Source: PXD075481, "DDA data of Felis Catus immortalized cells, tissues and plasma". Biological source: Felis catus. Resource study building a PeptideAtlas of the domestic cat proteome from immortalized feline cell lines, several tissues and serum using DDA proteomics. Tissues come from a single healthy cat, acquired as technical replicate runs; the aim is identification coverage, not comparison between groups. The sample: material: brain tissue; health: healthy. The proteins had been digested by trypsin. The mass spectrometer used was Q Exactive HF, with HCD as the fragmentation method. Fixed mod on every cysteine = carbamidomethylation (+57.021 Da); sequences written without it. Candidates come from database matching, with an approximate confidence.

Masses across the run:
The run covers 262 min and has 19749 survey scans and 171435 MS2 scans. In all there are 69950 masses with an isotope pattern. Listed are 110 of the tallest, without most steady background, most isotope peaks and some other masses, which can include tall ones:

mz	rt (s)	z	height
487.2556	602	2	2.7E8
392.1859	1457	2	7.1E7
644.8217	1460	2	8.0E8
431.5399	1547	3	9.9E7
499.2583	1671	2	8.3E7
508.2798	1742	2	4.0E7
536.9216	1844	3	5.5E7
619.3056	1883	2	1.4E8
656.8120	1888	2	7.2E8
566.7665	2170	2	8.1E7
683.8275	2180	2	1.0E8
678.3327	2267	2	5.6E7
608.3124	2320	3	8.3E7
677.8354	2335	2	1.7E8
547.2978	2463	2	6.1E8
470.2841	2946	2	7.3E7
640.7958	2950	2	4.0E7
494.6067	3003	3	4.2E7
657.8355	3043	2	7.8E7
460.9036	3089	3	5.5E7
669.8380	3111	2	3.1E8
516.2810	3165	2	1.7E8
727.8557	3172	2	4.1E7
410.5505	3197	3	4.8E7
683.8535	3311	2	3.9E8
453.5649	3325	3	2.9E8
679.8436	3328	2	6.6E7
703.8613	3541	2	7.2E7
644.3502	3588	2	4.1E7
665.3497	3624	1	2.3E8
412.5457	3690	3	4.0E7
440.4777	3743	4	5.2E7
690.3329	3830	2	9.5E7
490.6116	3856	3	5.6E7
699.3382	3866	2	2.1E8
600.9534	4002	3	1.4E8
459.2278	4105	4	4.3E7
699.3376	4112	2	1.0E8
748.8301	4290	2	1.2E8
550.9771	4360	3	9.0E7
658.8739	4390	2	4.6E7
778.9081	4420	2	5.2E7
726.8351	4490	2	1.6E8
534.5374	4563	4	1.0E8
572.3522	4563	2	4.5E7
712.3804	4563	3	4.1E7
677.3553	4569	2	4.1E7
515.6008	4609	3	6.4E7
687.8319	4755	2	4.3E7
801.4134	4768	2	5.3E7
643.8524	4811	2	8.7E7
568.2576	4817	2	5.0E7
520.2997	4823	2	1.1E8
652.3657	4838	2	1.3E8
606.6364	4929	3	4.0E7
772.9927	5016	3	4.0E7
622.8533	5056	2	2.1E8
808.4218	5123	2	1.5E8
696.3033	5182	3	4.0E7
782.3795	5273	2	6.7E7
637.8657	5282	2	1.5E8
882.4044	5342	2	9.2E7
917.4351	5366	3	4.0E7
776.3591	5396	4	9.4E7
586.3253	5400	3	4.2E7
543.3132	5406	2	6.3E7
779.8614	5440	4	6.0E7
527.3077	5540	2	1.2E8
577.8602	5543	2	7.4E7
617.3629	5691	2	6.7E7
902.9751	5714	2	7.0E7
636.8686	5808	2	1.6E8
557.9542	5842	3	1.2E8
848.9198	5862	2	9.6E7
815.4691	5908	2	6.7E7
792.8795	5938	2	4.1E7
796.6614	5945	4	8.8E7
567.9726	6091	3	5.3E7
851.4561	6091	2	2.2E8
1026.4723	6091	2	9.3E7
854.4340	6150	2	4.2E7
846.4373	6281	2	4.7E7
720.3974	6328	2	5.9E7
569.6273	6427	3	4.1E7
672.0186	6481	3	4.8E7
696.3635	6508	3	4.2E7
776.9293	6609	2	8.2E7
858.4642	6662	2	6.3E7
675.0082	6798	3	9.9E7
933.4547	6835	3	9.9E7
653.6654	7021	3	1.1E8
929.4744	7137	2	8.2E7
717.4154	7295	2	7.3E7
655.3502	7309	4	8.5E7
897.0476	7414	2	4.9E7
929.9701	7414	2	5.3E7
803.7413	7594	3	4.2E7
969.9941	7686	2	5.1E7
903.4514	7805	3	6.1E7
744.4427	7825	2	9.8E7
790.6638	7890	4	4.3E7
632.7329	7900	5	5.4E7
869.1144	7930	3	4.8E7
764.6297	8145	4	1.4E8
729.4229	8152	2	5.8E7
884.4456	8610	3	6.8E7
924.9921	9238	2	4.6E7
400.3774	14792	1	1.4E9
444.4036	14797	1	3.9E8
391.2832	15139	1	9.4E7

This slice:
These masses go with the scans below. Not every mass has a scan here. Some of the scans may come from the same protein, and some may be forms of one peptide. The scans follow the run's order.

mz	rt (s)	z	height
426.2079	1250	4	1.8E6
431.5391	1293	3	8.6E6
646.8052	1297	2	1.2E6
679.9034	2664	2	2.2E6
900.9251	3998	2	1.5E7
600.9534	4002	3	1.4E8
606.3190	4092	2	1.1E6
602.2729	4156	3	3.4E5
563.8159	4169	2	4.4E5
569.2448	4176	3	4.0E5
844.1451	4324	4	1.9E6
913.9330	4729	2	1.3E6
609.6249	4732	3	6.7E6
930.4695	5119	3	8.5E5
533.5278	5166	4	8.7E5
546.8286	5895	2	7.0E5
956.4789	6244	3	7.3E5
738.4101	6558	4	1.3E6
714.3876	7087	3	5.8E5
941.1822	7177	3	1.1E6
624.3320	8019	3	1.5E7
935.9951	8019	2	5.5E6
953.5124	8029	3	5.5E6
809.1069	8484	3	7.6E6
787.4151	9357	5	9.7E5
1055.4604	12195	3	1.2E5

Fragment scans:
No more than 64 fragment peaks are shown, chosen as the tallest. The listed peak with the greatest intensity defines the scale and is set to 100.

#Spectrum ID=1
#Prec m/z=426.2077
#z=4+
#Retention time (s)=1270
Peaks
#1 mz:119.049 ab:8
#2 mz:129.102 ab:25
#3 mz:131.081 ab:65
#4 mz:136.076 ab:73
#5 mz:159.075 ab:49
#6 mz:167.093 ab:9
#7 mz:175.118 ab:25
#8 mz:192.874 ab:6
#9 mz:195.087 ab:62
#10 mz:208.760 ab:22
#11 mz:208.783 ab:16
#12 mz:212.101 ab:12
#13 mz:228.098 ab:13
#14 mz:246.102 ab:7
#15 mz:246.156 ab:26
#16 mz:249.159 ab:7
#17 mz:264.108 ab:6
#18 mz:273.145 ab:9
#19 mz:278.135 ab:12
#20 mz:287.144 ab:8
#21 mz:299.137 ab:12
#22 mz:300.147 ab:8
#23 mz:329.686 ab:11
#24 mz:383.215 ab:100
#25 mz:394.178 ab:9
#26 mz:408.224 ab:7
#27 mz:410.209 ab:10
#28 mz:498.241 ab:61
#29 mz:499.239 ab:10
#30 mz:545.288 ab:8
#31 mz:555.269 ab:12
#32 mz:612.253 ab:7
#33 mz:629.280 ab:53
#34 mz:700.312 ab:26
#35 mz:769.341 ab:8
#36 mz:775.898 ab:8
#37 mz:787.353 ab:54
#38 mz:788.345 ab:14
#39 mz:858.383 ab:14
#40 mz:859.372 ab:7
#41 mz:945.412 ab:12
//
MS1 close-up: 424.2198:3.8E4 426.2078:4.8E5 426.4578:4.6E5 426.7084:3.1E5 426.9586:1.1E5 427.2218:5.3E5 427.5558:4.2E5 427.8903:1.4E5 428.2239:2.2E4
Call: HGSKYLASASAMDHAR [0.99]
Source protein: Myelin basic protein (MBP, A0ABI7VTS4)
Ion assignments: 175.118 is y1, 246.156 is y2, 383.215 is y3, 498.241 is y4, 629.280 is y5, 700.312 is y6, 787.353 is y7, 394.178 is y7 2+, 858.383 is y8, 945.412 is y9, 195.087 is b2, 410.209 is b4, 287.144 is b5 2+, 612.253 is y5-NH3, 769.341 is y7-H2O, 264.108 is b3-H2O, 555.269 is b5-H2O, 278.135 is b5-H2O 2+, 167.093 is a2, 131.081 is int(AS-CO), 159.075 is int(AS), 136.076 is imm(Y)

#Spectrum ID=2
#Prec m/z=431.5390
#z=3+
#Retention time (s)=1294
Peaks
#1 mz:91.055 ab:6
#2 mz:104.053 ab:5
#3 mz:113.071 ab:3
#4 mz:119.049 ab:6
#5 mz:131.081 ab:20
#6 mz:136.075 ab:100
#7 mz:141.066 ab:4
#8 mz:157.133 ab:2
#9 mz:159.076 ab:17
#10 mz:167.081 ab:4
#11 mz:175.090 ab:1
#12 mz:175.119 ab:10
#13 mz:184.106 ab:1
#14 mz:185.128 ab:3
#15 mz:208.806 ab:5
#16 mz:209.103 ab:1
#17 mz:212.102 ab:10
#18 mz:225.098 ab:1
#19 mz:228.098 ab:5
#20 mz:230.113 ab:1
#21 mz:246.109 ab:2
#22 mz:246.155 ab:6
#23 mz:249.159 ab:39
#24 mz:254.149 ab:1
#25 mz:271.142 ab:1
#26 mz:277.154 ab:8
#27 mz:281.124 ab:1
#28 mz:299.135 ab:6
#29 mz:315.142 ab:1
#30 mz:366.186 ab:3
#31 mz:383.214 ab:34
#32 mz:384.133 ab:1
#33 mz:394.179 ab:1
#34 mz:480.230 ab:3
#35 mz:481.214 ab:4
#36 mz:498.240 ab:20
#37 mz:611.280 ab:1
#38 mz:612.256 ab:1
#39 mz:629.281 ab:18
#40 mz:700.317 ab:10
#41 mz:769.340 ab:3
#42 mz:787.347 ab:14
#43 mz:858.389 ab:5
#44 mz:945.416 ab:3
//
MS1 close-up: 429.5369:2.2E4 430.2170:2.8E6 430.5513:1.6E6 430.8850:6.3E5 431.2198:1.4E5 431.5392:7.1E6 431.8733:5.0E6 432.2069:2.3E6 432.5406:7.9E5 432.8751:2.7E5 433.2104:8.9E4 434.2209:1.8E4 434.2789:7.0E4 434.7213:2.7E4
Relative to scan 1, the neutral mass is about 409.21 Da lighter. Recurring here: scan 1's y3, y4, y5, y6, y7, y7 2+, y8 and y9.
Call: YLASASAMDHAR [0.99]
Source protein: Myelin basic protein (MBP, A0ABI7VTS4)
Ion assignments: 175.119 is y1, 246.155 is y2, 383.214 is y3, 498.240 is y4, 629.281 is y5, 315.142 is y5 2+, 700.317 is y6, 787.347 is y7, 394.179 is y7 2+, 858.389 is y8, 945.416 is y9, 277.154 is b2, 366.186 is y3-NH3, 480.230 is y4-H2O, 481.214 is y4-NH3, 612.256 is y5-NH3, 769.340 is y7-H2O, 249.159 is a2, 131.081 is int(AS-CO), 141.066 is int(AS-H2O), 157.133 is int(LA-CO), 159.076 is int(AS), 185.128 is int(LA), 209.103 is int(HA), 212.102 is int(ASA-H2O), 228.098 is int(SAS-H2O), 230.113 is int(ASA), 246.109 is int(SAS), 384.133 is int(MDH), 104.053 is imm(M), 136.075 is imm(Y)

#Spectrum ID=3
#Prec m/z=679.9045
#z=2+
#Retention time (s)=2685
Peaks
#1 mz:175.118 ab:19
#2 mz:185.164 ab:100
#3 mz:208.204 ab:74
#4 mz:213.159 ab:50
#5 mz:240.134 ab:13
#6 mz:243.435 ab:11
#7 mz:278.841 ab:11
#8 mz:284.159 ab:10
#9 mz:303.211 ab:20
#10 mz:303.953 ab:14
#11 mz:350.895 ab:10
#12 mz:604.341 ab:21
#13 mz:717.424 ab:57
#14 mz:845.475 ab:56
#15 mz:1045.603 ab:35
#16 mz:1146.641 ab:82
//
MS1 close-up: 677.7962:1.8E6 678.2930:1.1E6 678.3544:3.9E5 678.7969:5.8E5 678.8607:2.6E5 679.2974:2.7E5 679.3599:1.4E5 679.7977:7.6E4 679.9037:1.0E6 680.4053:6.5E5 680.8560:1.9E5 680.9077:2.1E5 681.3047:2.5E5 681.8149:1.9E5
Call: VITSLQLTAEKR [0.99]
Source protein: Peroxiredoxin-6 (PRDX6, A0ABI7WDJ7)
Ion assignments: 175.118 is y1, 303.211 is y2, 604.341 is y5, 717.424 is y6, 845.475 is y7, 1045.603 is y9, 1146.641 is y10, 213.159 is b2, 185.164 is a2

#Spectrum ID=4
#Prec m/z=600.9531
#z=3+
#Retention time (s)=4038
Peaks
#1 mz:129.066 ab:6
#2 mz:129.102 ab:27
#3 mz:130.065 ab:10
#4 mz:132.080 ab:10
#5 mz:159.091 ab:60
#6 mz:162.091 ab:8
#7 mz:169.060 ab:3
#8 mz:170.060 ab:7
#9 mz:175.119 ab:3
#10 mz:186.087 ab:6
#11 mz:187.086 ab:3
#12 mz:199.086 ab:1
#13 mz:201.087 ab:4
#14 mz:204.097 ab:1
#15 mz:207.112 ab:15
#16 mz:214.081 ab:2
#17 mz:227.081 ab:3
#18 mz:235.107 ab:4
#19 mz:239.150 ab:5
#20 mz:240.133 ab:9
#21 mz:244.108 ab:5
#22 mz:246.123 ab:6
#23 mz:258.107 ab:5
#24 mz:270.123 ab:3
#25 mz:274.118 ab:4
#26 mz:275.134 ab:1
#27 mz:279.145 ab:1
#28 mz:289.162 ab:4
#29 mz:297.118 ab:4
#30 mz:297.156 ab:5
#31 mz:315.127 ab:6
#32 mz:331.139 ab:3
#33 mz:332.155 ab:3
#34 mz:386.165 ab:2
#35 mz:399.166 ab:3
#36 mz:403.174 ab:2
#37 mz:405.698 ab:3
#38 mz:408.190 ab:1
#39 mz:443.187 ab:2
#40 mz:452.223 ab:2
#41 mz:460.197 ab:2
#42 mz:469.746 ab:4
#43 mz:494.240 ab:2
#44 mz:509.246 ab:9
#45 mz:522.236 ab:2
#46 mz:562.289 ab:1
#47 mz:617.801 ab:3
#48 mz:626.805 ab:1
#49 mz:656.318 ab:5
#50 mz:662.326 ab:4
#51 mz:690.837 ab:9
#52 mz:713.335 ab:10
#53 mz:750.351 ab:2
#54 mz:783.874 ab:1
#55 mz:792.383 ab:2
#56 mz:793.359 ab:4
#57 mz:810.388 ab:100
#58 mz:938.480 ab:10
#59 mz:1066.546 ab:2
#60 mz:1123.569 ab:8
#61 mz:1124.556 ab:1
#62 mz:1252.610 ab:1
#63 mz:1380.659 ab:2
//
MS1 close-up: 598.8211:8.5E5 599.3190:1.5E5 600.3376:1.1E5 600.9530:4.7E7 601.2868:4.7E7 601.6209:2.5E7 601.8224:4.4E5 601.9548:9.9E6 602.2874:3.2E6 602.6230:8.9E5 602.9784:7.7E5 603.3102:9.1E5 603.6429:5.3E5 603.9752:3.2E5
Call: FSWGAEGQKPGFGYGGR [0.99]
Source protein: Myelin basic protein (MBP, A0ABI7VTS4)
Ion assignments: 175.119 is y1, 289.162 is y3, 452.223 is y4, 509.246 is y5, 656.318 is y6, 713.335 is y7, 810.388 is y8, 405.698 is y8 2+, 938.480 is y9, 469.746 is y9 2+, 1066.546 is y10, 1123.569 is y11, 562.289 is y11 2+, 1252.610 is y12, 626.805 is y12 2+, 662.326 is y13 2+, 1380.659 is y14, 690.837 is y14 2+, 783.874 is y15 2+, 235.107 is b2, 793.359 is y8-NH3, 617.801 is y12-H2O 2+, 403.174 is b3-H2O, 460.197 is b4-H2O, 207.112 is a2, 129.066 is int(GA), 186.087 is int(GQ), 201.087 is int(AE), 244.108 is int(WG), 246.123 is int(SW-CO), 258.107 is int(GAE), 274.118 is int(SW), 297.118 is int(EGQ-H2O), 315.127 is int(EGQ), 331.139 is int(SWG), 386.165 is int(AEGQ), 522.236 is int(PGFGY), 159.091 is imm(W)

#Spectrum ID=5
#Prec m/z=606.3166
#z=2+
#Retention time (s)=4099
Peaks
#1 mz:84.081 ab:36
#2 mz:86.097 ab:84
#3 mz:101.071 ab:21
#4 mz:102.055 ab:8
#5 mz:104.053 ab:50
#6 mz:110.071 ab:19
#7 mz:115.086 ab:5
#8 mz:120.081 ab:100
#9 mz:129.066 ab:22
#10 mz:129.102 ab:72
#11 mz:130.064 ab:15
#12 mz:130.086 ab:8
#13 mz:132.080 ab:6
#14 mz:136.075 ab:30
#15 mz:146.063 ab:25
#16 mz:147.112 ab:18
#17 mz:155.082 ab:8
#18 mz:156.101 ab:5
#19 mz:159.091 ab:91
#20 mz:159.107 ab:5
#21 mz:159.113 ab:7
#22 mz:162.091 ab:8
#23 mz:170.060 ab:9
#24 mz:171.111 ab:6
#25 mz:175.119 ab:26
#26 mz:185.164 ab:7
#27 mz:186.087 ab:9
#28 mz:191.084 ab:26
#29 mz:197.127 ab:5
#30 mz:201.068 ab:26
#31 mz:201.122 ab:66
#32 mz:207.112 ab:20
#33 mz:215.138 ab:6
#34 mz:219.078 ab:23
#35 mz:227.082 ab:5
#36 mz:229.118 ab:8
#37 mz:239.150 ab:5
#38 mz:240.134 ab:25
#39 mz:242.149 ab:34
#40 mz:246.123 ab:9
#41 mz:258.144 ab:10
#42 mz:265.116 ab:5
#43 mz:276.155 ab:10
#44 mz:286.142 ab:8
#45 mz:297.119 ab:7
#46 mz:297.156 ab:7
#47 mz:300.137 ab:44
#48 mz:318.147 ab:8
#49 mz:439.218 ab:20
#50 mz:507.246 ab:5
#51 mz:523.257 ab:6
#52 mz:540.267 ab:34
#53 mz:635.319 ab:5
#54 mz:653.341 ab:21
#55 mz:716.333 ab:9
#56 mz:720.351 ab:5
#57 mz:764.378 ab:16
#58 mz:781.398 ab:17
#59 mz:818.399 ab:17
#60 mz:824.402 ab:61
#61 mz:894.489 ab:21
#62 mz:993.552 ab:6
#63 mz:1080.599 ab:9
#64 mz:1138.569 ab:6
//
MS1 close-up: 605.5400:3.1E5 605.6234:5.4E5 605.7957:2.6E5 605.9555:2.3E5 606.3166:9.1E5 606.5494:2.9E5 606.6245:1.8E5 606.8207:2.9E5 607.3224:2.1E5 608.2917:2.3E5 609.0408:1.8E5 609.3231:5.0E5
Call: MSVLQITYEK [0.99]
Source protein: Early endosome antigen 1 (EEA1, A0ABI7XHW7)
Ion assignments: 147.112 is y1, 276.155 is y2, 439.218 is y3, 540.267 is y4, 653.341 is y5, 781.398 is y6, 894.489 is y7, 993.552 is y8, 1080.599 is y9, 219.078 is b2, 318.147 is b3, 129.102 is y1-H2O, 130.086 is y1-NH3, 258.144 is y2-H2O, 764.378 is y6-NH3, 201.068 is b2-H2O, 300.137 is b3-H2O, 191.084 is a2, 507.246 is int(ITYE), 84.081 is imm(K-NH3), 86.097 is imm(L/I), 101.071 is imm(Q), 102.055 is imm(E), 104.053 is imm(M), 136.075 is imm(Y)

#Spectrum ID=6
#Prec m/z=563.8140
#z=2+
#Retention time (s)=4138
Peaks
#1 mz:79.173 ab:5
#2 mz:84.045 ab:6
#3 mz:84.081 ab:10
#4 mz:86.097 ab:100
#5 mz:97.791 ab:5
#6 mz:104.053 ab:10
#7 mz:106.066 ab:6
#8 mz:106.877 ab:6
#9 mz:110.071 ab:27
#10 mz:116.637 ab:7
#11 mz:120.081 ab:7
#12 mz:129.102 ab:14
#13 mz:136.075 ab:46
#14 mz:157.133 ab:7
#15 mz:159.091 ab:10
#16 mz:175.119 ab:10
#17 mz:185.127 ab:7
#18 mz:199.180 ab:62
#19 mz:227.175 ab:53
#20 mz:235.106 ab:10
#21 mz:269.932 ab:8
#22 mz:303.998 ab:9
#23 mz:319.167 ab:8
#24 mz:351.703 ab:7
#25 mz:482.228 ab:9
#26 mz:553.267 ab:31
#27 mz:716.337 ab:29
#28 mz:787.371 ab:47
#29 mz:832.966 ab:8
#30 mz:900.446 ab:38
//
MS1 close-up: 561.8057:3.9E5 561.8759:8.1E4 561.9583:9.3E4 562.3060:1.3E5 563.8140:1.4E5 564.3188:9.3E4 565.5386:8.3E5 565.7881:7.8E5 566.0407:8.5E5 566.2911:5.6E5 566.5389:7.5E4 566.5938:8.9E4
Call: LLLAYAYSGR [0.99]
Source protein: BTB domain-containing protein (KBTBD11, A0ABI7VX12)
Ion assignments: 175.119 is y1, 319.167 is y3, 482.228 is y4, 553.267 is y5, 716.337 is y6, 787.371 is y7, 900.446 is y8, 227.175 is b2, 199.180 is a2, 157.133 is int(LA-CO), 185.127 is int(LA), 235.106 is int(AY), 86.097 is imm(L/I), 136.075 is imm(Y)

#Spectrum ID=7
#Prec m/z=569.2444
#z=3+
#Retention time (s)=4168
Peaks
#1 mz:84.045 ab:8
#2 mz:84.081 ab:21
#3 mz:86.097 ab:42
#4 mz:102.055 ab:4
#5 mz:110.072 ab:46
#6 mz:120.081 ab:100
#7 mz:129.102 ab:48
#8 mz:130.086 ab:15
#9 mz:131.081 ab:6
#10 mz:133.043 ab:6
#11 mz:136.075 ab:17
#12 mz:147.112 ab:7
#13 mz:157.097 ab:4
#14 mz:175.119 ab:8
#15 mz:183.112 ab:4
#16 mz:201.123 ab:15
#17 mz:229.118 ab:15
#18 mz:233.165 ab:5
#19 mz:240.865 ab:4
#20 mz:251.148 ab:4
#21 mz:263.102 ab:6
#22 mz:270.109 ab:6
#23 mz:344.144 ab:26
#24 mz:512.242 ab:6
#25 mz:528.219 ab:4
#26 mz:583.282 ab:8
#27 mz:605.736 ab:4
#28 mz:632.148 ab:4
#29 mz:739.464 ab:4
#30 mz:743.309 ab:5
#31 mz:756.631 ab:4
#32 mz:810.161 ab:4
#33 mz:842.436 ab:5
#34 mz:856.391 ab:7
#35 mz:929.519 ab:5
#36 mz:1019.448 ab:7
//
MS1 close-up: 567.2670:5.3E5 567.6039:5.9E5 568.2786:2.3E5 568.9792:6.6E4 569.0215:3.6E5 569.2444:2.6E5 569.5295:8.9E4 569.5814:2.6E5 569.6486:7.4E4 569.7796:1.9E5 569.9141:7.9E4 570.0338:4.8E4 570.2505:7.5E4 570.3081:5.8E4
Call: [+42.0106]-SFGSEHYLCASSYR [0.90]
Source protein: IF rod domain-containing protein (INA, A0ABI7W069)
Ion assignments: 175.119 is y1, 512.242 is y4, 583.282 is y5, 743.309 is y6, 856.391 is y7, 1019.448 is y8, 344.144 is b6 2+, 102.055 is a1, 84.045 is imm(E-H2O), 86.097 is imm(L/I), 110.072 is imm(H), 120.081 is imm(F), 133.043 is imm(C(cam)), 136.075 is imm(Y)

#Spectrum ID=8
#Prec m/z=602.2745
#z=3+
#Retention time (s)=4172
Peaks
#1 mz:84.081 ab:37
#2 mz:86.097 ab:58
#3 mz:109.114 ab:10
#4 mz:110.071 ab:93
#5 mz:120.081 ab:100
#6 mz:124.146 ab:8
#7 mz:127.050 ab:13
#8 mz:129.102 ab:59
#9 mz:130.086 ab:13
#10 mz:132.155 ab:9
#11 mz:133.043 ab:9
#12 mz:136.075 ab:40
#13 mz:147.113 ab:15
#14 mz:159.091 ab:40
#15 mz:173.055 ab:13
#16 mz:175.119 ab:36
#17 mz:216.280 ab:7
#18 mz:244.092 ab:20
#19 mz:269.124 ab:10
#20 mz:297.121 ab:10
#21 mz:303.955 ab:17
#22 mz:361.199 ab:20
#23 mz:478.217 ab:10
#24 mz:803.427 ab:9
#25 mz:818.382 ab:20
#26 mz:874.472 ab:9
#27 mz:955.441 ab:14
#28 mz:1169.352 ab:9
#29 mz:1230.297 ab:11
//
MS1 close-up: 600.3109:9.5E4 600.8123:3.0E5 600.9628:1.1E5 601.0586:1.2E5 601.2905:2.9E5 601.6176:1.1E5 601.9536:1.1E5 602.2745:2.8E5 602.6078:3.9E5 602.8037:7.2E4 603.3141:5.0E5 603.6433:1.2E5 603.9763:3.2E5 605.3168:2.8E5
Call: GDAAVYCLHEAAGEWR [0.90]
Source protein: BTB domain-containing protein (KBTBD11, A0ABI7VX12)
Ion assignments: 175.119 is y1, 361.199 is y2, 818.382 is y7, 955.441 is y8, 478.217 is y8 2+, 173.055 is b2, 244.092 is b3, 297.121 is b4-H2O, 86.097 is imm(L/I), 110.071 is imm(H), 133.043 is imm(C(cam)), 136.075 is imm(Y), 159.091 is imm(W)

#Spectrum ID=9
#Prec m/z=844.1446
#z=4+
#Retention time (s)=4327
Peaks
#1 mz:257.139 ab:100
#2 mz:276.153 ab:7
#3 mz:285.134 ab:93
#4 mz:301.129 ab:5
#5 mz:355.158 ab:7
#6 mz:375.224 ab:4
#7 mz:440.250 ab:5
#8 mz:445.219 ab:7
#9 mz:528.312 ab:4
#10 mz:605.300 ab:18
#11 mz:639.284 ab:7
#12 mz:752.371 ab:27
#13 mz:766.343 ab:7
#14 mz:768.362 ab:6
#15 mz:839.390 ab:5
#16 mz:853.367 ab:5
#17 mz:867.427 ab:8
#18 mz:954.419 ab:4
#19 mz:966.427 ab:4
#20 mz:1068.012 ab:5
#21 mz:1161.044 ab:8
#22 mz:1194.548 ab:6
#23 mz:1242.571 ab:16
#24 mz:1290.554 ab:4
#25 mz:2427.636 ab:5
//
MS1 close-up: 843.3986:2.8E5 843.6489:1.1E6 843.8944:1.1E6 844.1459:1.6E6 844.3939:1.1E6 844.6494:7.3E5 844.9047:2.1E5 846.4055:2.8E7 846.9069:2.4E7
Call: HFPEAGIHYADGATGDGRPLDVELSGSCSVEK selected as M+2 [0.90]
Source protein: NADH dehydrogenase [ubiquinone] 1 alpha subcomplex subunit 10, mitochondrial (NDUFA10, A0ABI7X5N5)
Ion assignments: 276.153 is y2, 375.224 is y3, 355.158 is y6 2+, 766.343 is y7, 853.367 is y8, 1194.548 is y11, 285.134 is b2, 639.284 is b6, 752.371 is b7, 445.219 is b8 2+, 966.427 is b19-H2O 2+, 257.139 is a2, 839.390 is parent-NH3 4+, 301.129 is int(HY), 605.300 is int(PEAGIH)

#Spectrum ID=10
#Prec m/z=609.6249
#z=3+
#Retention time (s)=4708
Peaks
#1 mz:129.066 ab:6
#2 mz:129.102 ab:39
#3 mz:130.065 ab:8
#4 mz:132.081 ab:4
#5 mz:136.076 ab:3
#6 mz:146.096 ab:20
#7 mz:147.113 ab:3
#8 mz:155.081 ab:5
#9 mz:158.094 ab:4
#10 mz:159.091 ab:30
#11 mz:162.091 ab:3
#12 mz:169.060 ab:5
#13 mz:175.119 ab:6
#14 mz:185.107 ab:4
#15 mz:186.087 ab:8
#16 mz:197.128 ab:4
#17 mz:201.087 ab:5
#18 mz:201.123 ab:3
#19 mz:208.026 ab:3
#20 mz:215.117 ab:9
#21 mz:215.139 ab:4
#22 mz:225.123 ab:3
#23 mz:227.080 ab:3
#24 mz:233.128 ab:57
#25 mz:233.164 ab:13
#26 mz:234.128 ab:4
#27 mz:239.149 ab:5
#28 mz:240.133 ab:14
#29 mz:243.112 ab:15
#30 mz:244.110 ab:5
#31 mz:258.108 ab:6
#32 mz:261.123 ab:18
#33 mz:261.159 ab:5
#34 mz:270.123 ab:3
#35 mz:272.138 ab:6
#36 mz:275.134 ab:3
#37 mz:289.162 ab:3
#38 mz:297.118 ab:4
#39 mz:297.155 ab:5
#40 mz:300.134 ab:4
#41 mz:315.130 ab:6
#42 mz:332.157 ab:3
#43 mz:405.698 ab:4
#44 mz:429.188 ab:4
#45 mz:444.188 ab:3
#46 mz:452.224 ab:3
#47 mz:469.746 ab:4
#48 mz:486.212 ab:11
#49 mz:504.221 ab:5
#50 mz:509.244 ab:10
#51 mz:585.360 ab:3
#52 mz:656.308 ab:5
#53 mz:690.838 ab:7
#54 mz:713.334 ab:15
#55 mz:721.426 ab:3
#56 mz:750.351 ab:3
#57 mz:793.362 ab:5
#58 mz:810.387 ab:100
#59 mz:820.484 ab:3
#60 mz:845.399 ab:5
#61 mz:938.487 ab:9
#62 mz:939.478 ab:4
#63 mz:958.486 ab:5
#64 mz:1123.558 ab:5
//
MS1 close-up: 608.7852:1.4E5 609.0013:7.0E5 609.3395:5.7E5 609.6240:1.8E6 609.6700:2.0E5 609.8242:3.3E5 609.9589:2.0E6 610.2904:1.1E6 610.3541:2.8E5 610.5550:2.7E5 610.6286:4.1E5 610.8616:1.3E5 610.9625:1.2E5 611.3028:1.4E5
Relative to scan 4, this peptide measures about 26.02 Da heavier. The peaks in common include scan 4's y6, y7, y8, y8 2+, y9, y9 2+, y11 and y14 2+. Moved by the same mass: that scan's b2 to 261.123.
Call: [+26.0157]-FSWGAEGQKPGFGYGGR [0.85]
Source protein: Myelin basic protein (MBP, A0ABI7VTS4)
Ion assignments: 175.119 is y1, 289.162 is y3, 452.224 is y4, 509.244 is y5, 656.308 is y6, 713.334 is y7, 810.387 is y8, 405.698 is y8 2+, 938.487 is y9, 469.746 is y9 2+, 1123.558 is y11, 690.838 is y14 2+, 261.123 is b2, 504.221 is b4, 158.094 is y1-NH3, 215.117 is y2-NH3, 272.138 is y3-NH3, 793.362 is y8-NH3, 243.112 is b2-H2O, 429.188 is b3-H2O, 486.212 is b4-H2O, 146.096 is a1, 233.128 is a2, 129.066 is int(GA), 155.081 is int(PG), 186.087 is int(GQ), 201.087 is int(AE), 258.108 is int(GAE), 297.118 is int(EGQ-H2O), 315.130 is int(EGQ), 444.188 is int(WGAE), 136.076 is imm(Y), 159.091 is imm(W)

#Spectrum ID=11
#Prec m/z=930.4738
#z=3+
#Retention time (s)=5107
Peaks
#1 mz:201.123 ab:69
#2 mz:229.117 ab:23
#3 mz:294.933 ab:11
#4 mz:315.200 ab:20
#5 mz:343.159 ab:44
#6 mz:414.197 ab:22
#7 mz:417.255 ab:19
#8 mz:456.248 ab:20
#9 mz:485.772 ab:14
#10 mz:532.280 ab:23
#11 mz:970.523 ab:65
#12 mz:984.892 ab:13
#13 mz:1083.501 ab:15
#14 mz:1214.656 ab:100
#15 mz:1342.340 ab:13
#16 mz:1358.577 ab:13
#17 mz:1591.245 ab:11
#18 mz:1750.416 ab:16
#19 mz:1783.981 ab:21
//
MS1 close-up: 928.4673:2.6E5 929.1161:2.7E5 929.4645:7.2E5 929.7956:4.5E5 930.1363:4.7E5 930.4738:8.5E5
Call: DINAYNGQEPTEKLPFPIIDDKNR selected as M+2 [0.70]; else DINAYN[+0.9840]GQEPTEKLPFPIIDDKNR selected as M+1 [0.20]
The extra dalton could be deamidation or an isotope peak.
Source protein: Peroxiredoxin-6 (PRDX6, A0ABI7WDJ7)
Ion assignments, assuming the first: 417.255 is y3, 532.280 is y4, 970.523 is y8, 485.772 is y8 2+, 1214.656 is y10, 229.117 is b2, 343.159 is b3, 414.197 is b4, 201.123 is a2

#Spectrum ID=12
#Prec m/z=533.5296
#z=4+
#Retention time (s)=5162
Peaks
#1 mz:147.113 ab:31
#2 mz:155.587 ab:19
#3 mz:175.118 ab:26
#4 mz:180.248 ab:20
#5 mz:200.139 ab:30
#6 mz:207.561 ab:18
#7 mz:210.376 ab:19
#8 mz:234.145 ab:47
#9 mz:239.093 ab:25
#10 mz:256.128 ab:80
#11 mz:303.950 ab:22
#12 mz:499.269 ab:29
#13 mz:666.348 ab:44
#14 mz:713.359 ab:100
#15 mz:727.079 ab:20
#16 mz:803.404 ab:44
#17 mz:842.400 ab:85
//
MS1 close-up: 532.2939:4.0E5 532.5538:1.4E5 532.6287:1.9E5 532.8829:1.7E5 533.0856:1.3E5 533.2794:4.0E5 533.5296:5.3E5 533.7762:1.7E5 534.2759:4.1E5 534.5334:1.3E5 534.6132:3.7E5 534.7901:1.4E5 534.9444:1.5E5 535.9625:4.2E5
Call: NLRDVDEVSSVLHTSIMSK selected as M+1 [0.90]
Source protein: T-complex protein 1 subunit theta (CCT8, A0ABI7Y1X6)
Ion assignments: 147.113 is y1, 234.145 is y2, 666.348 is y6, 803.404 is y7, 713.359 is b6, 842.400 is b7, 200.139 is a2

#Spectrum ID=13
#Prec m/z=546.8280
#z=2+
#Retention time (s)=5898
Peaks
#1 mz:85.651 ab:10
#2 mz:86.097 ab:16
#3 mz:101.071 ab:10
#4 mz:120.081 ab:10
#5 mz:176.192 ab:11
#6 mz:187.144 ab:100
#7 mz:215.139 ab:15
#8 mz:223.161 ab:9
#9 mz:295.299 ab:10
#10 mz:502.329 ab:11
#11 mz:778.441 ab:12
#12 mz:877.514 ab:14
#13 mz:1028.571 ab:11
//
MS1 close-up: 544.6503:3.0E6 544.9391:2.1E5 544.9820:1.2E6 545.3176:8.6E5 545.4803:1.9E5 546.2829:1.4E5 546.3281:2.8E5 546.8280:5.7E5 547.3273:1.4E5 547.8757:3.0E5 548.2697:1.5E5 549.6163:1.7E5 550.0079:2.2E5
Call: SKVEFKLNK [0.85]; else TIVFELLTR selected as M+1 [0.10]
The evidence is split between these peptides.
Source protein: Leucine rich repeat containing 49 (LRRC49, A0ABI8A6Q8)
Ion assignments, assuming the first: 502.329 is y4, 778.441 is y6, 877.514 is y7, 86.097 is imm(L/I), 120.081 is imm(F)

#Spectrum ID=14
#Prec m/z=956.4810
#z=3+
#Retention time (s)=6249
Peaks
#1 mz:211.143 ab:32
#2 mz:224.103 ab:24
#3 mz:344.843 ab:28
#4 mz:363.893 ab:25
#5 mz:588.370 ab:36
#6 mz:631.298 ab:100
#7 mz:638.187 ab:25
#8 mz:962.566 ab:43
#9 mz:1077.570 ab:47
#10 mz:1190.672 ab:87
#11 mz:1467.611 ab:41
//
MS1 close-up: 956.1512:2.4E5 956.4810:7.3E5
Call: KQDSTAPSSTSSSSDPILDFNISLAVAK selected as M+1 [0.55]
Source protein: Na(+)/H(+) exchange regulatory cofactor NHE-RF (SLC9A3R1, A0ABI8AF27), if the peptide is right
Ion assignments: 588.370 is y6, 962.566 is y9, 1190.672 is y11, 631.298 is b6, 211.143 is int(PI)

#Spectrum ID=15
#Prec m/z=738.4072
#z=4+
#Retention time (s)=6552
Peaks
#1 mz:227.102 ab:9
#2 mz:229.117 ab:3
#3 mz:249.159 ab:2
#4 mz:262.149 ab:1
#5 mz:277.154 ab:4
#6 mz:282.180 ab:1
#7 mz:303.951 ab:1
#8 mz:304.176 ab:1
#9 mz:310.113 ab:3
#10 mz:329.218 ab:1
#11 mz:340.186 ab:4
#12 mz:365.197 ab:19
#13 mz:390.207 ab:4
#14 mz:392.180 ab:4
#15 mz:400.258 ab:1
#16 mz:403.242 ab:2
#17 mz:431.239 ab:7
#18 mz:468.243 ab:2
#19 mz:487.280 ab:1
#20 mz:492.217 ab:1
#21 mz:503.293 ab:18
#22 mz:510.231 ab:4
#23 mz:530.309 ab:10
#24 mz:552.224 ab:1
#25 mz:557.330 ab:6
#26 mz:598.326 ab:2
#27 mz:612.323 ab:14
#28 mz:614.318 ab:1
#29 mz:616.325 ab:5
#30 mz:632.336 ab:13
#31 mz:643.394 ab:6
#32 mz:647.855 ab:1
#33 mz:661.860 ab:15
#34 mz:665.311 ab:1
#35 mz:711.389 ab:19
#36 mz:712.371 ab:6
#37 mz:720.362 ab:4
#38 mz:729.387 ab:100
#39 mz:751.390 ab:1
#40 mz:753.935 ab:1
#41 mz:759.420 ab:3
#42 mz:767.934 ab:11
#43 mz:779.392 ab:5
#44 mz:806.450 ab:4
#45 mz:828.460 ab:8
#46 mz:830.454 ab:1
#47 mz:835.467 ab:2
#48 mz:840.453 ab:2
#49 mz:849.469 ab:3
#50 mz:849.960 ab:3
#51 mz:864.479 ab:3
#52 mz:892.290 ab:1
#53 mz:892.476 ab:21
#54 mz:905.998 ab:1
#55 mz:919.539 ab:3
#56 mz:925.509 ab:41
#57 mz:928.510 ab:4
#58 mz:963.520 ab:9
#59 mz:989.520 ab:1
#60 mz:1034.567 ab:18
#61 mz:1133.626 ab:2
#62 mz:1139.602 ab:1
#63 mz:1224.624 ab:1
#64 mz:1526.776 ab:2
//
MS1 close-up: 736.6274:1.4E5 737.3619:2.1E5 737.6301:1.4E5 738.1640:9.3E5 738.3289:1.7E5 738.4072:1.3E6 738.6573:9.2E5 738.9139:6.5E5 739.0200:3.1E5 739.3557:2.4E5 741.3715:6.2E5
Call: KVTASEYLPPHVVIYIDVPVPEIQSR selected as M+1 [0.99]
Source protein: NADH dehydrogenase [ubiquinone] 1 alpha subcomplex subunit 10, mitochondrial (NDUFA10, A0ABI7X5N5)
Ion assignments: 262.149 is y2, 390.207 is y3, 503.293 is y4, 632.336 is y5, 729.387 is y6, 365.197 is y6 2+, 828.460 is y7, 925.509 is y8, 1139.602 is y10, 329.218 is b3, 400.258 is b4, 487.280 is b5, 616.325 is b6, 779.392 is b7, 892.476 is b8, 989.520 is b9, 612.323 is b11 2+, 661.860 is b12 2+, 711.389 is b13 2+, 767.934 is b14 2+, 849.469 is b15 2+, 905.998 is b16 2+, 963.520 is b17 2+, 614.318 is y5-H2O, 598.326 is b6-H2O, 759.420 is b14-NH3 2+, 840.453 is b15-H2O 2+, 864.479 is a8, 227.102 is int(PE), 229.117 is int(ID), 249.159 is int(YL-CO), 277.154 is int(YL), 340.186 is int(PEI), 392.180 is int(YID), 431.239 is int(PPHV), 468.243 is int(PEIQ), 530.309 is int(PPHVV), 643.394 is int(PPHVVI)

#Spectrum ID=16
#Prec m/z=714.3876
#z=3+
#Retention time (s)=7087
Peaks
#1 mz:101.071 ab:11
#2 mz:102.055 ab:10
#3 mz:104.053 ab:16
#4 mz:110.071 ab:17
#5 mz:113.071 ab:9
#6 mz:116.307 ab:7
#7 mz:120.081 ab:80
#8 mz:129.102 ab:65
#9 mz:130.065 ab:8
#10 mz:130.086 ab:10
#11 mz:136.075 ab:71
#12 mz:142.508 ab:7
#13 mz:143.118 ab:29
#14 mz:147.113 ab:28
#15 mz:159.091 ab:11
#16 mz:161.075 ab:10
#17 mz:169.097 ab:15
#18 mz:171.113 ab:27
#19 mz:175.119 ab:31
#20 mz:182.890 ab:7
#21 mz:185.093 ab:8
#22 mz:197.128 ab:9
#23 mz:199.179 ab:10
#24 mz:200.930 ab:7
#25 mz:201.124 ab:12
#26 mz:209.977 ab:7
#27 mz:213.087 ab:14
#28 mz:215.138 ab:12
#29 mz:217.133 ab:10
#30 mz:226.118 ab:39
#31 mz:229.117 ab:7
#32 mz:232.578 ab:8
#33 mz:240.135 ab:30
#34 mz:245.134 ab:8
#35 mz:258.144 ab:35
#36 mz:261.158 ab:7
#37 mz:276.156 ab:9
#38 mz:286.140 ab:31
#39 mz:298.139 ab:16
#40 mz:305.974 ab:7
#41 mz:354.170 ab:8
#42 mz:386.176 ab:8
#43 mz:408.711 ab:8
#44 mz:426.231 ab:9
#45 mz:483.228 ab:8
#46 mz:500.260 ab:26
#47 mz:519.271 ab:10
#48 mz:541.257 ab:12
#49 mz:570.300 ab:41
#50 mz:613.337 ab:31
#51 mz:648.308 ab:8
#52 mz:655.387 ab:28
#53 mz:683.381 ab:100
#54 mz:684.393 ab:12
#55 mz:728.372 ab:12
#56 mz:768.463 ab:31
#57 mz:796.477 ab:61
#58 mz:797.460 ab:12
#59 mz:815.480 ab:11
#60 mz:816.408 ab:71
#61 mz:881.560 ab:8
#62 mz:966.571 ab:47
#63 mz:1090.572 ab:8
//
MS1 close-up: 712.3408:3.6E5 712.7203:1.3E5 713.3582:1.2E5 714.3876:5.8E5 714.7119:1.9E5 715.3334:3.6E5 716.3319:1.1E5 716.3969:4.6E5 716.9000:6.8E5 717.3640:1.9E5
Call: NRDLAILLGMLDPAEKDEK [0.99]
Source protein: Peroxiredoxin-6 (PRDX6, A0ABI7WDJ7)
Ion assignments: 147.113 is y1, 276.156 is y2, 519.271 is y4, 648.308 is y5, 816.408 is y7, 408.711 is y7 2+, 386.176 is b3, 570.300 is b5, 683.381 is b6, 796.477 is b7, 966.571 is b9, 129.102 is y1-H2O, 130.086 is y1-NH3, 258.144 is y2-H2O, 655.387 is a6, 298.139 is int(PAE), 426.231 is int(PAEK), 541.257 is int(PAEKD), 102.055 is imm(E), 104.053 is imm(M)

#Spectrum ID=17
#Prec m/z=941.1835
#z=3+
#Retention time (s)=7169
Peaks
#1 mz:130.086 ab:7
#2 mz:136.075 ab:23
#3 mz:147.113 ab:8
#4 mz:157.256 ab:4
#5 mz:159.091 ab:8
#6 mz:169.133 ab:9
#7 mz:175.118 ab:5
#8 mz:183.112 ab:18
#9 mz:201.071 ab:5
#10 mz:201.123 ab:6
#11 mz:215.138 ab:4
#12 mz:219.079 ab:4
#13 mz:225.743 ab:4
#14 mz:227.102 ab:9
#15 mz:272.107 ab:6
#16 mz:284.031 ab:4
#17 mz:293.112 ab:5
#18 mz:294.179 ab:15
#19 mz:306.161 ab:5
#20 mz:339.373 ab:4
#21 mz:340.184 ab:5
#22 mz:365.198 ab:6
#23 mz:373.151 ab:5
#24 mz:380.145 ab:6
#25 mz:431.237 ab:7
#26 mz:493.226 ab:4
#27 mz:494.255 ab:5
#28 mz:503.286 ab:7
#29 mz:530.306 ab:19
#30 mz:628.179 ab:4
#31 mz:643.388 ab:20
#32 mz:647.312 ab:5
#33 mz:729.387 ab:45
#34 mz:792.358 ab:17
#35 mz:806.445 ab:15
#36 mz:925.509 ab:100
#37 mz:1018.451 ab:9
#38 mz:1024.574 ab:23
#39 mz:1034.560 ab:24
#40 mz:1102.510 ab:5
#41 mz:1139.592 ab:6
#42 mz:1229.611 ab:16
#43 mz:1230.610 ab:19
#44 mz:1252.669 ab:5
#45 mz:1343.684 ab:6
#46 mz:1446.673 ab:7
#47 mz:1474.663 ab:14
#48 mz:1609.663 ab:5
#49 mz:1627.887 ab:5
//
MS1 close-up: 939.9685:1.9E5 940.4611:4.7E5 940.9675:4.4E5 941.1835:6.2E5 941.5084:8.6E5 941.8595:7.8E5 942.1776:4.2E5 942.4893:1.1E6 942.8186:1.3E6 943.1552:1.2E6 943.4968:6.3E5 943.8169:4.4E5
Call: VTASEYLPPHVVIYIDVPVPEIQSR [0.90]
Source protein: NADH dehydrogenase [ubiquinone] 1 alpha subcomplex subunit 10, mitochondrial (NDUFA10, A0ABI7X5N5)
Ion assignments: 175.118 is y1, 503.286 is y4, 729.387 is y6, 365.198 is y6 2+, 925.509 is y8, 1024.574 is y9, 1139.592 is y10, 1252.669 is y11, 1627.887 is y14, 201.123 is b2, 183.112 is b2-H2O, 227.102 is int(PE), 293.112 is int(EY), 294.179 is int(PVP), 340.184 is int(PEI), 380.145 is int(SEY), 431.237 is int(PPHV), 493.226 is int(SEYL), 530.306 is int(PPHVV), 643.388 is int(PPHVVI), 136.075 is imm(Y)

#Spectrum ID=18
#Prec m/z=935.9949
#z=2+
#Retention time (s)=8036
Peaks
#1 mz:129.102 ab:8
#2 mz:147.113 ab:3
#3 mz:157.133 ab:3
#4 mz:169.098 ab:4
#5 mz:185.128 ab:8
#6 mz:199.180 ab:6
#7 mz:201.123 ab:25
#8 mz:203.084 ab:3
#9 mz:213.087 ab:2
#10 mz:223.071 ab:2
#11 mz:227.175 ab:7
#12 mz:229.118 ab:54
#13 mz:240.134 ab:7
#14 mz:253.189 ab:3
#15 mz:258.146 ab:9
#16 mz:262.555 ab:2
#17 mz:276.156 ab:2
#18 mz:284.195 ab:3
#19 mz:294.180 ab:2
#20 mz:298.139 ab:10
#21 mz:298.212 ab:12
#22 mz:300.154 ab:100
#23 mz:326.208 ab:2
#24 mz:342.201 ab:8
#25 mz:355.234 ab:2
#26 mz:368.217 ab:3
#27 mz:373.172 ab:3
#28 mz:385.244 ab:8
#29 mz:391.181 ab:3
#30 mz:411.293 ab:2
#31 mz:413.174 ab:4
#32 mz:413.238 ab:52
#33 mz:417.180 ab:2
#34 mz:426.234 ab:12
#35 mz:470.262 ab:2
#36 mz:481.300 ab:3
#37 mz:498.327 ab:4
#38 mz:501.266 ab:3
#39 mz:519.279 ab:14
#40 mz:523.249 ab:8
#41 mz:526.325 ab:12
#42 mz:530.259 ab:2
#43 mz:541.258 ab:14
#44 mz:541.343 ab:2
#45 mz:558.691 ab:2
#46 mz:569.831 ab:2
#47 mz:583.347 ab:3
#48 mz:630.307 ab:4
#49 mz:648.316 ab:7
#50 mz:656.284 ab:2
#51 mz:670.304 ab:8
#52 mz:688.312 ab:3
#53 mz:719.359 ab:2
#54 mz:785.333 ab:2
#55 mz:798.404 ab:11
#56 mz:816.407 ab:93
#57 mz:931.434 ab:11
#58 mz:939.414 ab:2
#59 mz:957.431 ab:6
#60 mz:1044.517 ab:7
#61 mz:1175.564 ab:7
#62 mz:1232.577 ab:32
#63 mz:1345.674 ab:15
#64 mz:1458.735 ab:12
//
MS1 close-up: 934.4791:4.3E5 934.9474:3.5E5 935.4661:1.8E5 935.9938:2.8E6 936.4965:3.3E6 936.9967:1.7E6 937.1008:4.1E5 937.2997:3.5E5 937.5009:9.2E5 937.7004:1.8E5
Compared with scan 16, this peptide measures about 270.17 Da lighter. The peaks in common include that scan's y1, y2, y4, y5 and y7.
Call: DLAILLGMLDPAEKDEK [0.99]
Source protein: Peroxiredoxin-6 (PRDX6, A0ABI7WDJ7)
Ion assignments: 147.113 is y1, 276.156 is y2, 391.181 is y3, 519.279 is y4, 648.316 is y5, 719.359 is y6, 816.407 is y7, 931.434 is y8, 1044.517 is y9, 1175.564 is y10, 1232.577 is y11, 1345.674 is y12, 1458.735 is y13, 229.118 is b2, 300.154 is b3, 413.238 is b4, 526.325 is b5, 129.102 is y1-H2O, 258.146 is y2-H2O, 373.172 is y3-H2O, 501.266 is y4-H2O, 630.307 is y5-H2O, 798.404 is y7-H2O, 201.123 is a2, 385.244 is a4, 498.327 is a5, 157.133 is int(LA-CO), 169.098 is int(PA), 185.128 is int(LA), 199.180 is int(IL-CO), 213.087 is int(DP), 227.175 is int(IL), 284.195 is int(LLG), 298.139 is int(PAE), 298.212 is int(LAI), 411.293 is int(LAIL), 417.180 is int(GMLD), 426.234 is int(PAEK), 541.258 is int(PAEKD), 670.304 is int(PAEKDE)

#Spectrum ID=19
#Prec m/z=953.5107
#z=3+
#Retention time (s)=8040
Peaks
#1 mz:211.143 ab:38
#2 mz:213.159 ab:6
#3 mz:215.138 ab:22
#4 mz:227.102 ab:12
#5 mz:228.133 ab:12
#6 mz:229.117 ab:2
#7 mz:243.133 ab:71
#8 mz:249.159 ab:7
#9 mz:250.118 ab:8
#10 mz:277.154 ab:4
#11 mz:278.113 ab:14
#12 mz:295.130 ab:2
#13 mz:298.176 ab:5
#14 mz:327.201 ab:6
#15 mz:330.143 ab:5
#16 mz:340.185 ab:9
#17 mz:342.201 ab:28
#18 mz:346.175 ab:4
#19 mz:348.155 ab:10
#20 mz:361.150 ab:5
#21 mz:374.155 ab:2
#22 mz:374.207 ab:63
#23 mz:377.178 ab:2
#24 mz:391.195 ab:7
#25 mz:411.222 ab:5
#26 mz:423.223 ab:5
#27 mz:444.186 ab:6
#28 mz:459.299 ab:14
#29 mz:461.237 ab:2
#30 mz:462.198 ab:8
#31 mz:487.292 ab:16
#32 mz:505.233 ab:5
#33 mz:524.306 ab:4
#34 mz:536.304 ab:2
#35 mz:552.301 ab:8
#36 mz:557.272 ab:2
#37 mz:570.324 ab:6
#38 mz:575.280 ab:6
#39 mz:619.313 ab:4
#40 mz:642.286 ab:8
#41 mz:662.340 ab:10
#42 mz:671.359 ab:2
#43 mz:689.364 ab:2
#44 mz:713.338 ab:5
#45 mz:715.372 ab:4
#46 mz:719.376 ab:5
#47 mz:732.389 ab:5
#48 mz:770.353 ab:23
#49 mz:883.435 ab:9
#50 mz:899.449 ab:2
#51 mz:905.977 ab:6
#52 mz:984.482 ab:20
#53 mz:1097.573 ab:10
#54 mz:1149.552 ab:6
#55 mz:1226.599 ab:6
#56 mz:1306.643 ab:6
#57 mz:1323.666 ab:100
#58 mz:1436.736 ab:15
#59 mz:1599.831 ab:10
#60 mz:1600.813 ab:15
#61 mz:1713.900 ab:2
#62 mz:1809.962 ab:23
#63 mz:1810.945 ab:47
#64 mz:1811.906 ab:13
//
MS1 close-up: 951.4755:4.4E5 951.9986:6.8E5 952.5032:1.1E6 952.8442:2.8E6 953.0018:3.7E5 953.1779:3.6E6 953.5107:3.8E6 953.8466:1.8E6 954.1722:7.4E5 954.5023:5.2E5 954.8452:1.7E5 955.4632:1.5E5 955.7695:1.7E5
Call: LEVLNYTTIPIYLPEITIGAHQSDR selected as M+2 [0.98]
Source protein: NADH dehydrogenase [ubiquinone] 1 alpha subcomplex subunit 10, mitochondrial (NDUFA10, A0ABI7X5N5)
Ion assignments: 377.178 is y3, 505.233 is y4, 642.286 is y5, 713.338 is y6, 770.353 is y7, 883.435 is y8, 984.482 is y9, 1097.573 is y10, 1226.599 is y11, 1323.666 is y12, 662.340 is y12 2+, 1436.736 is y13, 1599.831 is y14, 1809.962 is y16, 243.133 is b2, 342.201 is b3, 732.389 is b6, 1306.643 is y12-NH3, 552.301 is b5-NH3, 715.372 is b6-NH3, 215.138 is a2, 211.143 is int(IP), 213.159 is int(VL), 227.102 is int(PE), 228.133 is int(LN), 229.117 is int(EV), 249.159 is int(IY-CO), 250.118 is int(NY-CO), 277.154 is int(IY), 278.113 is int(NY), 327.201 is int(VLN), 340.185 is int(LPE), 374.207 is int(PIY), 391.195 is int(LNY), 487.292 is int(IPIY)

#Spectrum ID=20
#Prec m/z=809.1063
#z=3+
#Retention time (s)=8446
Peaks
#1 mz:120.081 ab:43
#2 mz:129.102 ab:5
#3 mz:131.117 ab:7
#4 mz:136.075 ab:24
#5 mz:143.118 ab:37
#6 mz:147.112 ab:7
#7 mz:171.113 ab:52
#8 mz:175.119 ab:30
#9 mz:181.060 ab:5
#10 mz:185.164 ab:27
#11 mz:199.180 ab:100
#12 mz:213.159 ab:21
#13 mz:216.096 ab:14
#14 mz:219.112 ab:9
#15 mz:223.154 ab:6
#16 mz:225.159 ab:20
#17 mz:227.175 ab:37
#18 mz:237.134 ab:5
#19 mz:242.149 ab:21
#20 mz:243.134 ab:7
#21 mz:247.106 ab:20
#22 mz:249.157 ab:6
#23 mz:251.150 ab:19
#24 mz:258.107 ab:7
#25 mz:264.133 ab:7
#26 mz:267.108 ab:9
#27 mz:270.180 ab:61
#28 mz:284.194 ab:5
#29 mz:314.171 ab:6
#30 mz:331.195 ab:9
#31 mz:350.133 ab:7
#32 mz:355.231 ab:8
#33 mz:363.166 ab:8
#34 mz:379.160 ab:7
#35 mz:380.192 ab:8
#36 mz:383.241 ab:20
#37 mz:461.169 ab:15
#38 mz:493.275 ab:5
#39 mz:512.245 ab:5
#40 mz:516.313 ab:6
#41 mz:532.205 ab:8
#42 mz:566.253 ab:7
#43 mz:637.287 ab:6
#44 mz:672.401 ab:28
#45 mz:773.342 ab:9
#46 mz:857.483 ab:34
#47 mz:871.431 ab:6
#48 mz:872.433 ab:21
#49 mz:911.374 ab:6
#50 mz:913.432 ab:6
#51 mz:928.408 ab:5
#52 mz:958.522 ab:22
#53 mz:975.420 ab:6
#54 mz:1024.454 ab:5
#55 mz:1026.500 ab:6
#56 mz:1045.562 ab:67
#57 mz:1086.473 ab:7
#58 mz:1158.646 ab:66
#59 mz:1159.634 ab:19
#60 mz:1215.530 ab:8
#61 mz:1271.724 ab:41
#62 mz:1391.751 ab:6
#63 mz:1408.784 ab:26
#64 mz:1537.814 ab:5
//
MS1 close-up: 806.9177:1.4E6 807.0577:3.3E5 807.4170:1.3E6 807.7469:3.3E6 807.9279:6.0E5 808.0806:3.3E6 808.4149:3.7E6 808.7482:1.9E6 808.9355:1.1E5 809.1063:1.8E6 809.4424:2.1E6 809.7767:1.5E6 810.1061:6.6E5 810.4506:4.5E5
Call: LLQYADALEHLLSTGQGVVLER [0.99]
Source protein: NADH dehydrogenase [ubiquinone] 1 alpha subcomplex subunit 10, mitochondrial (NDUFA10, A0ABI7X5N5)
Ion assignments: 175.119 is y1, 516.313 is y4, 672.401 is y6, 857.483 is y8, 958.522 is y9, 1045.562 is y10, 1158.646 is y11, 1271.724 is y12, 1408.784 is y13, 1537.814 is y14, 227.175 is b2, 355.231 is b3, 1391.751 is y13-NH3, 199.180 is a2, 185.164 is int(VL-CO), 213.159 is int(VL), 223.154 is int(HL-CO), 242.149 is int(LQ), 243.134 is int(LE), 251.150 is int(HL), 258.107 is int(ADA), 267.108 is int(EH), 314.171 is int(ALE), 350.133 is int(YAD), 363.166 is int(QYA), 380.192 is int(LEH), 493.275 is int(LEHL), 136.075 is imm(Y)

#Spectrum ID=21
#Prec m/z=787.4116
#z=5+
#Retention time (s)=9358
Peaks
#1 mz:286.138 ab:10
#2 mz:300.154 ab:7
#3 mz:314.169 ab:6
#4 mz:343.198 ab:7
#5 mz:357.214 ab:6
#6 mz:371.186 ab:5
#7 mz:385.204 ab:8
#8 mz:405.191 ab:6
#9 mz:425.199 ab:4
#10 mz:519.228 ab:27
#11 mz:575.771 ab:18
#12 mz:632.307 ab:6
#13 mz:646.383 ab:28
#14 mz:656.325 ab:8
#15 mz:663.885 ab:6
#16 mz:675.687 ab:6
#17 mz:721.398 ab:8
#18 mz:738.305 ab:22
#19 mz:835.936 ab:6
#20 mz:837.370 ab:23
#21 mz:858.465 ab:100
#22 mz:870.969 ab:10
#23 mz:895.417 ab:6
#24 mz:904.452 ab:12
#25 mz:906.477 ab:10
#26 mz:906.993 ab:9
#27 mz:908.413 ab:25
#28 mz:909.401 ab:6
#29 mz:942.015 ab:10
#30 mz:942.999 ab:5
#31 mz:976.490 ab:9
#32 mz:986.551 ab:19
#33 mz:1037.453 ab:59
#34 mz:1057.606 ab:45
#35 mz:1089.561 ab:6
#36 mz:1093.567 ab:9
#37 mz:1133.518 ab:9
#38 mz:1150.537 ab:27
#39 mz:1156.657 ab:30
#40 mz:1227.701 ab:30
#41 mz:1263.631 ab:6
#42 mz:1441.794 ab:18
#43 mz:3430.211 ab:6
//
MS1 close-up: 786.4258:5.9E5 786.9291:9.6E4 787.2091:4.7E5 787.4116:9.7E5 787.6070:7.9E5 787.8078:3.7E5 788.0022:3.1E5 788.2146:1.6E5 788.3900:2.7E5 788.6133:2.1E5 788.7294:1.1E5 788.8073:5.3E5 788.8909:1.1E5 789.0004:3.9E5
Call: QVHDEEVAELLATLQASSQAAAEVDVAVAKPDLSSALR selected as M+1 [0.65]; else QVHDEEVAELLATLQASSQ[+0.9840]AAAEVDVAVAKPDLSSALR [0.20]
The extra dalton could be deamidation or an isotope peak.
Source protein: IF rod domain-containing protein (INA, A0ABI7W069)
Ion assignments, assuming the first: 646.383 is y6, 858.465 is y8, 986.551 is y9, 1057.606 is y10, 1156.657 is y11, 1227.701 is y12, 663.885 is y13 2+, 1441.794 is y14, 721.398 is y14 2+, 870.969 is y17 2+, 942.015 is y19 2+, 738.305 is b6, 837.370 is b7, 908.413 is b8, 1037.453 is b9, 519.228 is b9 2+, 1150.537 is b10, 575.771 is b10 2+, 1263.631 is b11, 632.307 is b11 2+, 1133.518 is b10-NH3, 286.138 is int(DVA), 300.154 is int(EVA), 314.169 is int(AEL), 343.198 is int(TLQ), 385.204 is int(VDVA)

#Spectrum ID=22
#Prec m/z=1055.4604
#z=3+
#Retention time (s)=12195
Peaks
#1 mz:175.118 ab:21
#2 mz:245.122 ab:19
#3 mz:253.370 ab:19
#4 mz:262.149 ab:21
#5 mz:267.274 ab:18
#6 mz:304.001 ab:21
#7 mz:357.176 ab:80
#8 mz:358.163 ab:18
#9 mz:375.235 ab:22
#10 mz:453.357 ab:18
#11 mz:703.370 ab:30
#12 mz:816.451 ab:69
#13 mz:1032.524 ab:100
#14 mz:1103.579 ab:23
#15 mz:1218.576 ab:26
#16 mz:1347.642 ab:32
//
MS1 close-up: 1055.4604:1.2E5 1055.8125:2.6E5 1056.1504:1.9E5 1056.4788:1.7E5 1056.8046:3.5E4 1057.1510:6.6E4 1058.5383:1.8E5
Call: IDQIEDLQDQLEDMMEDASEIQEALSR [0.90]
Source protein: Charged multivesicular body protein 5 (CHMP5, A0ABI7XA49)
Ion assignments: 175.118 is y1, 262.149 is y2, 375.235 is y3, 703.370 is y6, 816.451 is y7, 1032.524 is y9, 1103.579 is y10, 1218.576 is y11, 1347.642 is y12, 357.176 is b3, 245.122 is y2-NH3

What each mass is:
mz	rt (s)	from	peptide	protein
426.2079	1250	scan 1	HGSKYLASASAMDHAR	MBP
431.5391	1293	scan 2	YLASASAMDHAR	MBP
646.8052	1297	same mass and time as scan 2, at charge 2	YLASASAMDHAR	MBP
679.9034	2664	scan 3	VITSLQLTAEKR	PRDX6
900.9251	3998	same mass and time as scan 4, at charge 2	FSWGAEGQKPGFGYGGR	MBP
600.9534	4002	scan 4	FSWGAEGQKPGFGYGGR	MBP
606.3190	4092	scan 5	MSVLQITYEK	EEA1
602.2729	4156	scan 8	GDAAVYCLHEAAGEWR	KBTBD11
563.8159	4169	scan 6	LLLAYAYSGR	KBTBD11
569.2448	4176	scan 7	[+42.0106]-SFGSEHYLCASSYR	INA
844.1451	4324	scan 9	HFPEAGIHYADGATGDGRPLDVELSGSCSVEK selected as M+2	NDUFA10
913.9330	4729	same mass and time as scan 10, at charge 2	[+26.0157]-FSWGAEGQKPGFGYGGR	MBP
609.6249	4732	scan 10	[+26.0157]-FSWGAEGQKPGFGYGGR	MBP
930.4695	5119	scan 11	DINAYNGQEPTEKLPFPIIDDKNR selected as M+2 (uncertain)	PRDX6
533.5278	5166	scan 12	NLRDVDEVSSVLHTSIMSK selected as M+1	CCT8
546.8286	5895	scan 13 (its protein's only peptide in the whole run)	SKVEFKLNK	LRRC49 (rests on one peptide)
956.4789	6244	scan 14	KQDSTAPSSTSSSSDPILDFNISLAVAK selected as M+1 (uncertain)	SLC9A3R1, if the peptide is right
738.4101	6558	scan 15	KVTASEYLPPHVVIYIDVPVPEIQSR selected as M+1	NDUFA10
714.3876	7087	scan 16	NRDLAILLGMLDPAEKDEK	PRDX6
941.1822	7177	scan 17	VTASEYLPPHVVIYIDVPVPEIQSR	NDUFA10
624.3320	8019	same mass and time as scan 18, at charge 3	DLAILLGMLDPAEKDEK	PRDX6
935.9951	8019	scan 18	DLAILLGMLDPAEKDEK	PRDX6
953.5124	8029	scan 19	LEVLNYTTIPIYLPEITIGAHQSDR selected as M+2	NDUFA10
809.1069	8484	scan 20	LLQYADALEHLLSTGQGVVLER	NDUFA10
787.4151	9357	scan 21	QVHDEEVAELLATLQASSQAAAEVDVAVAKPDLSSALR selected as M+1 (uncertain)	INA
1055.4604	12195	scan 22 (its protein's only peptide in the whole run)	IDQIEDLQDQLEDMMEDASEIQEALSR	CHMP5 (rests on one peptide)

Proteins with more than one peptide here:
- Scans 1, 2, 4 and 10: 3 peptides of Myelin basic protein (MBP, A0ABI7VTS4). These scans cover residues 305-320 and 436-452 of its 507 residues.
- Scans 3, 11, 16 and 18: 4 peptides of Peroxiredoxin-6 (PRDX6, A0ABI7WDJ7). These scans cover residues 85-125 and 163-174 of its 224 residues.
- Scans 6 and 8: 2 peptides of BTB domain-containing protein (KBTBD11, A0ABI7VX12). These scans cover residues 241-250 and 378-393 of its 684 residues.
- Scans 7 and 21: 2 peptides of IF rod domain-containing protein (INA, A0ABI7W069). These scans cover residues 2-15 and 228-265 of its 499 residues.
- Scans 9, 15, 17, 19 and 20: 5 peptides of NADH dehydrogenase [ubiquinone] 1 alpha subcomplex subunit 10, mitochondrial (NDUFA10, A0ABI7X5N5). These scans cover residues 85-116, 140-161, 192-217 and 402-426 of its 455 residues.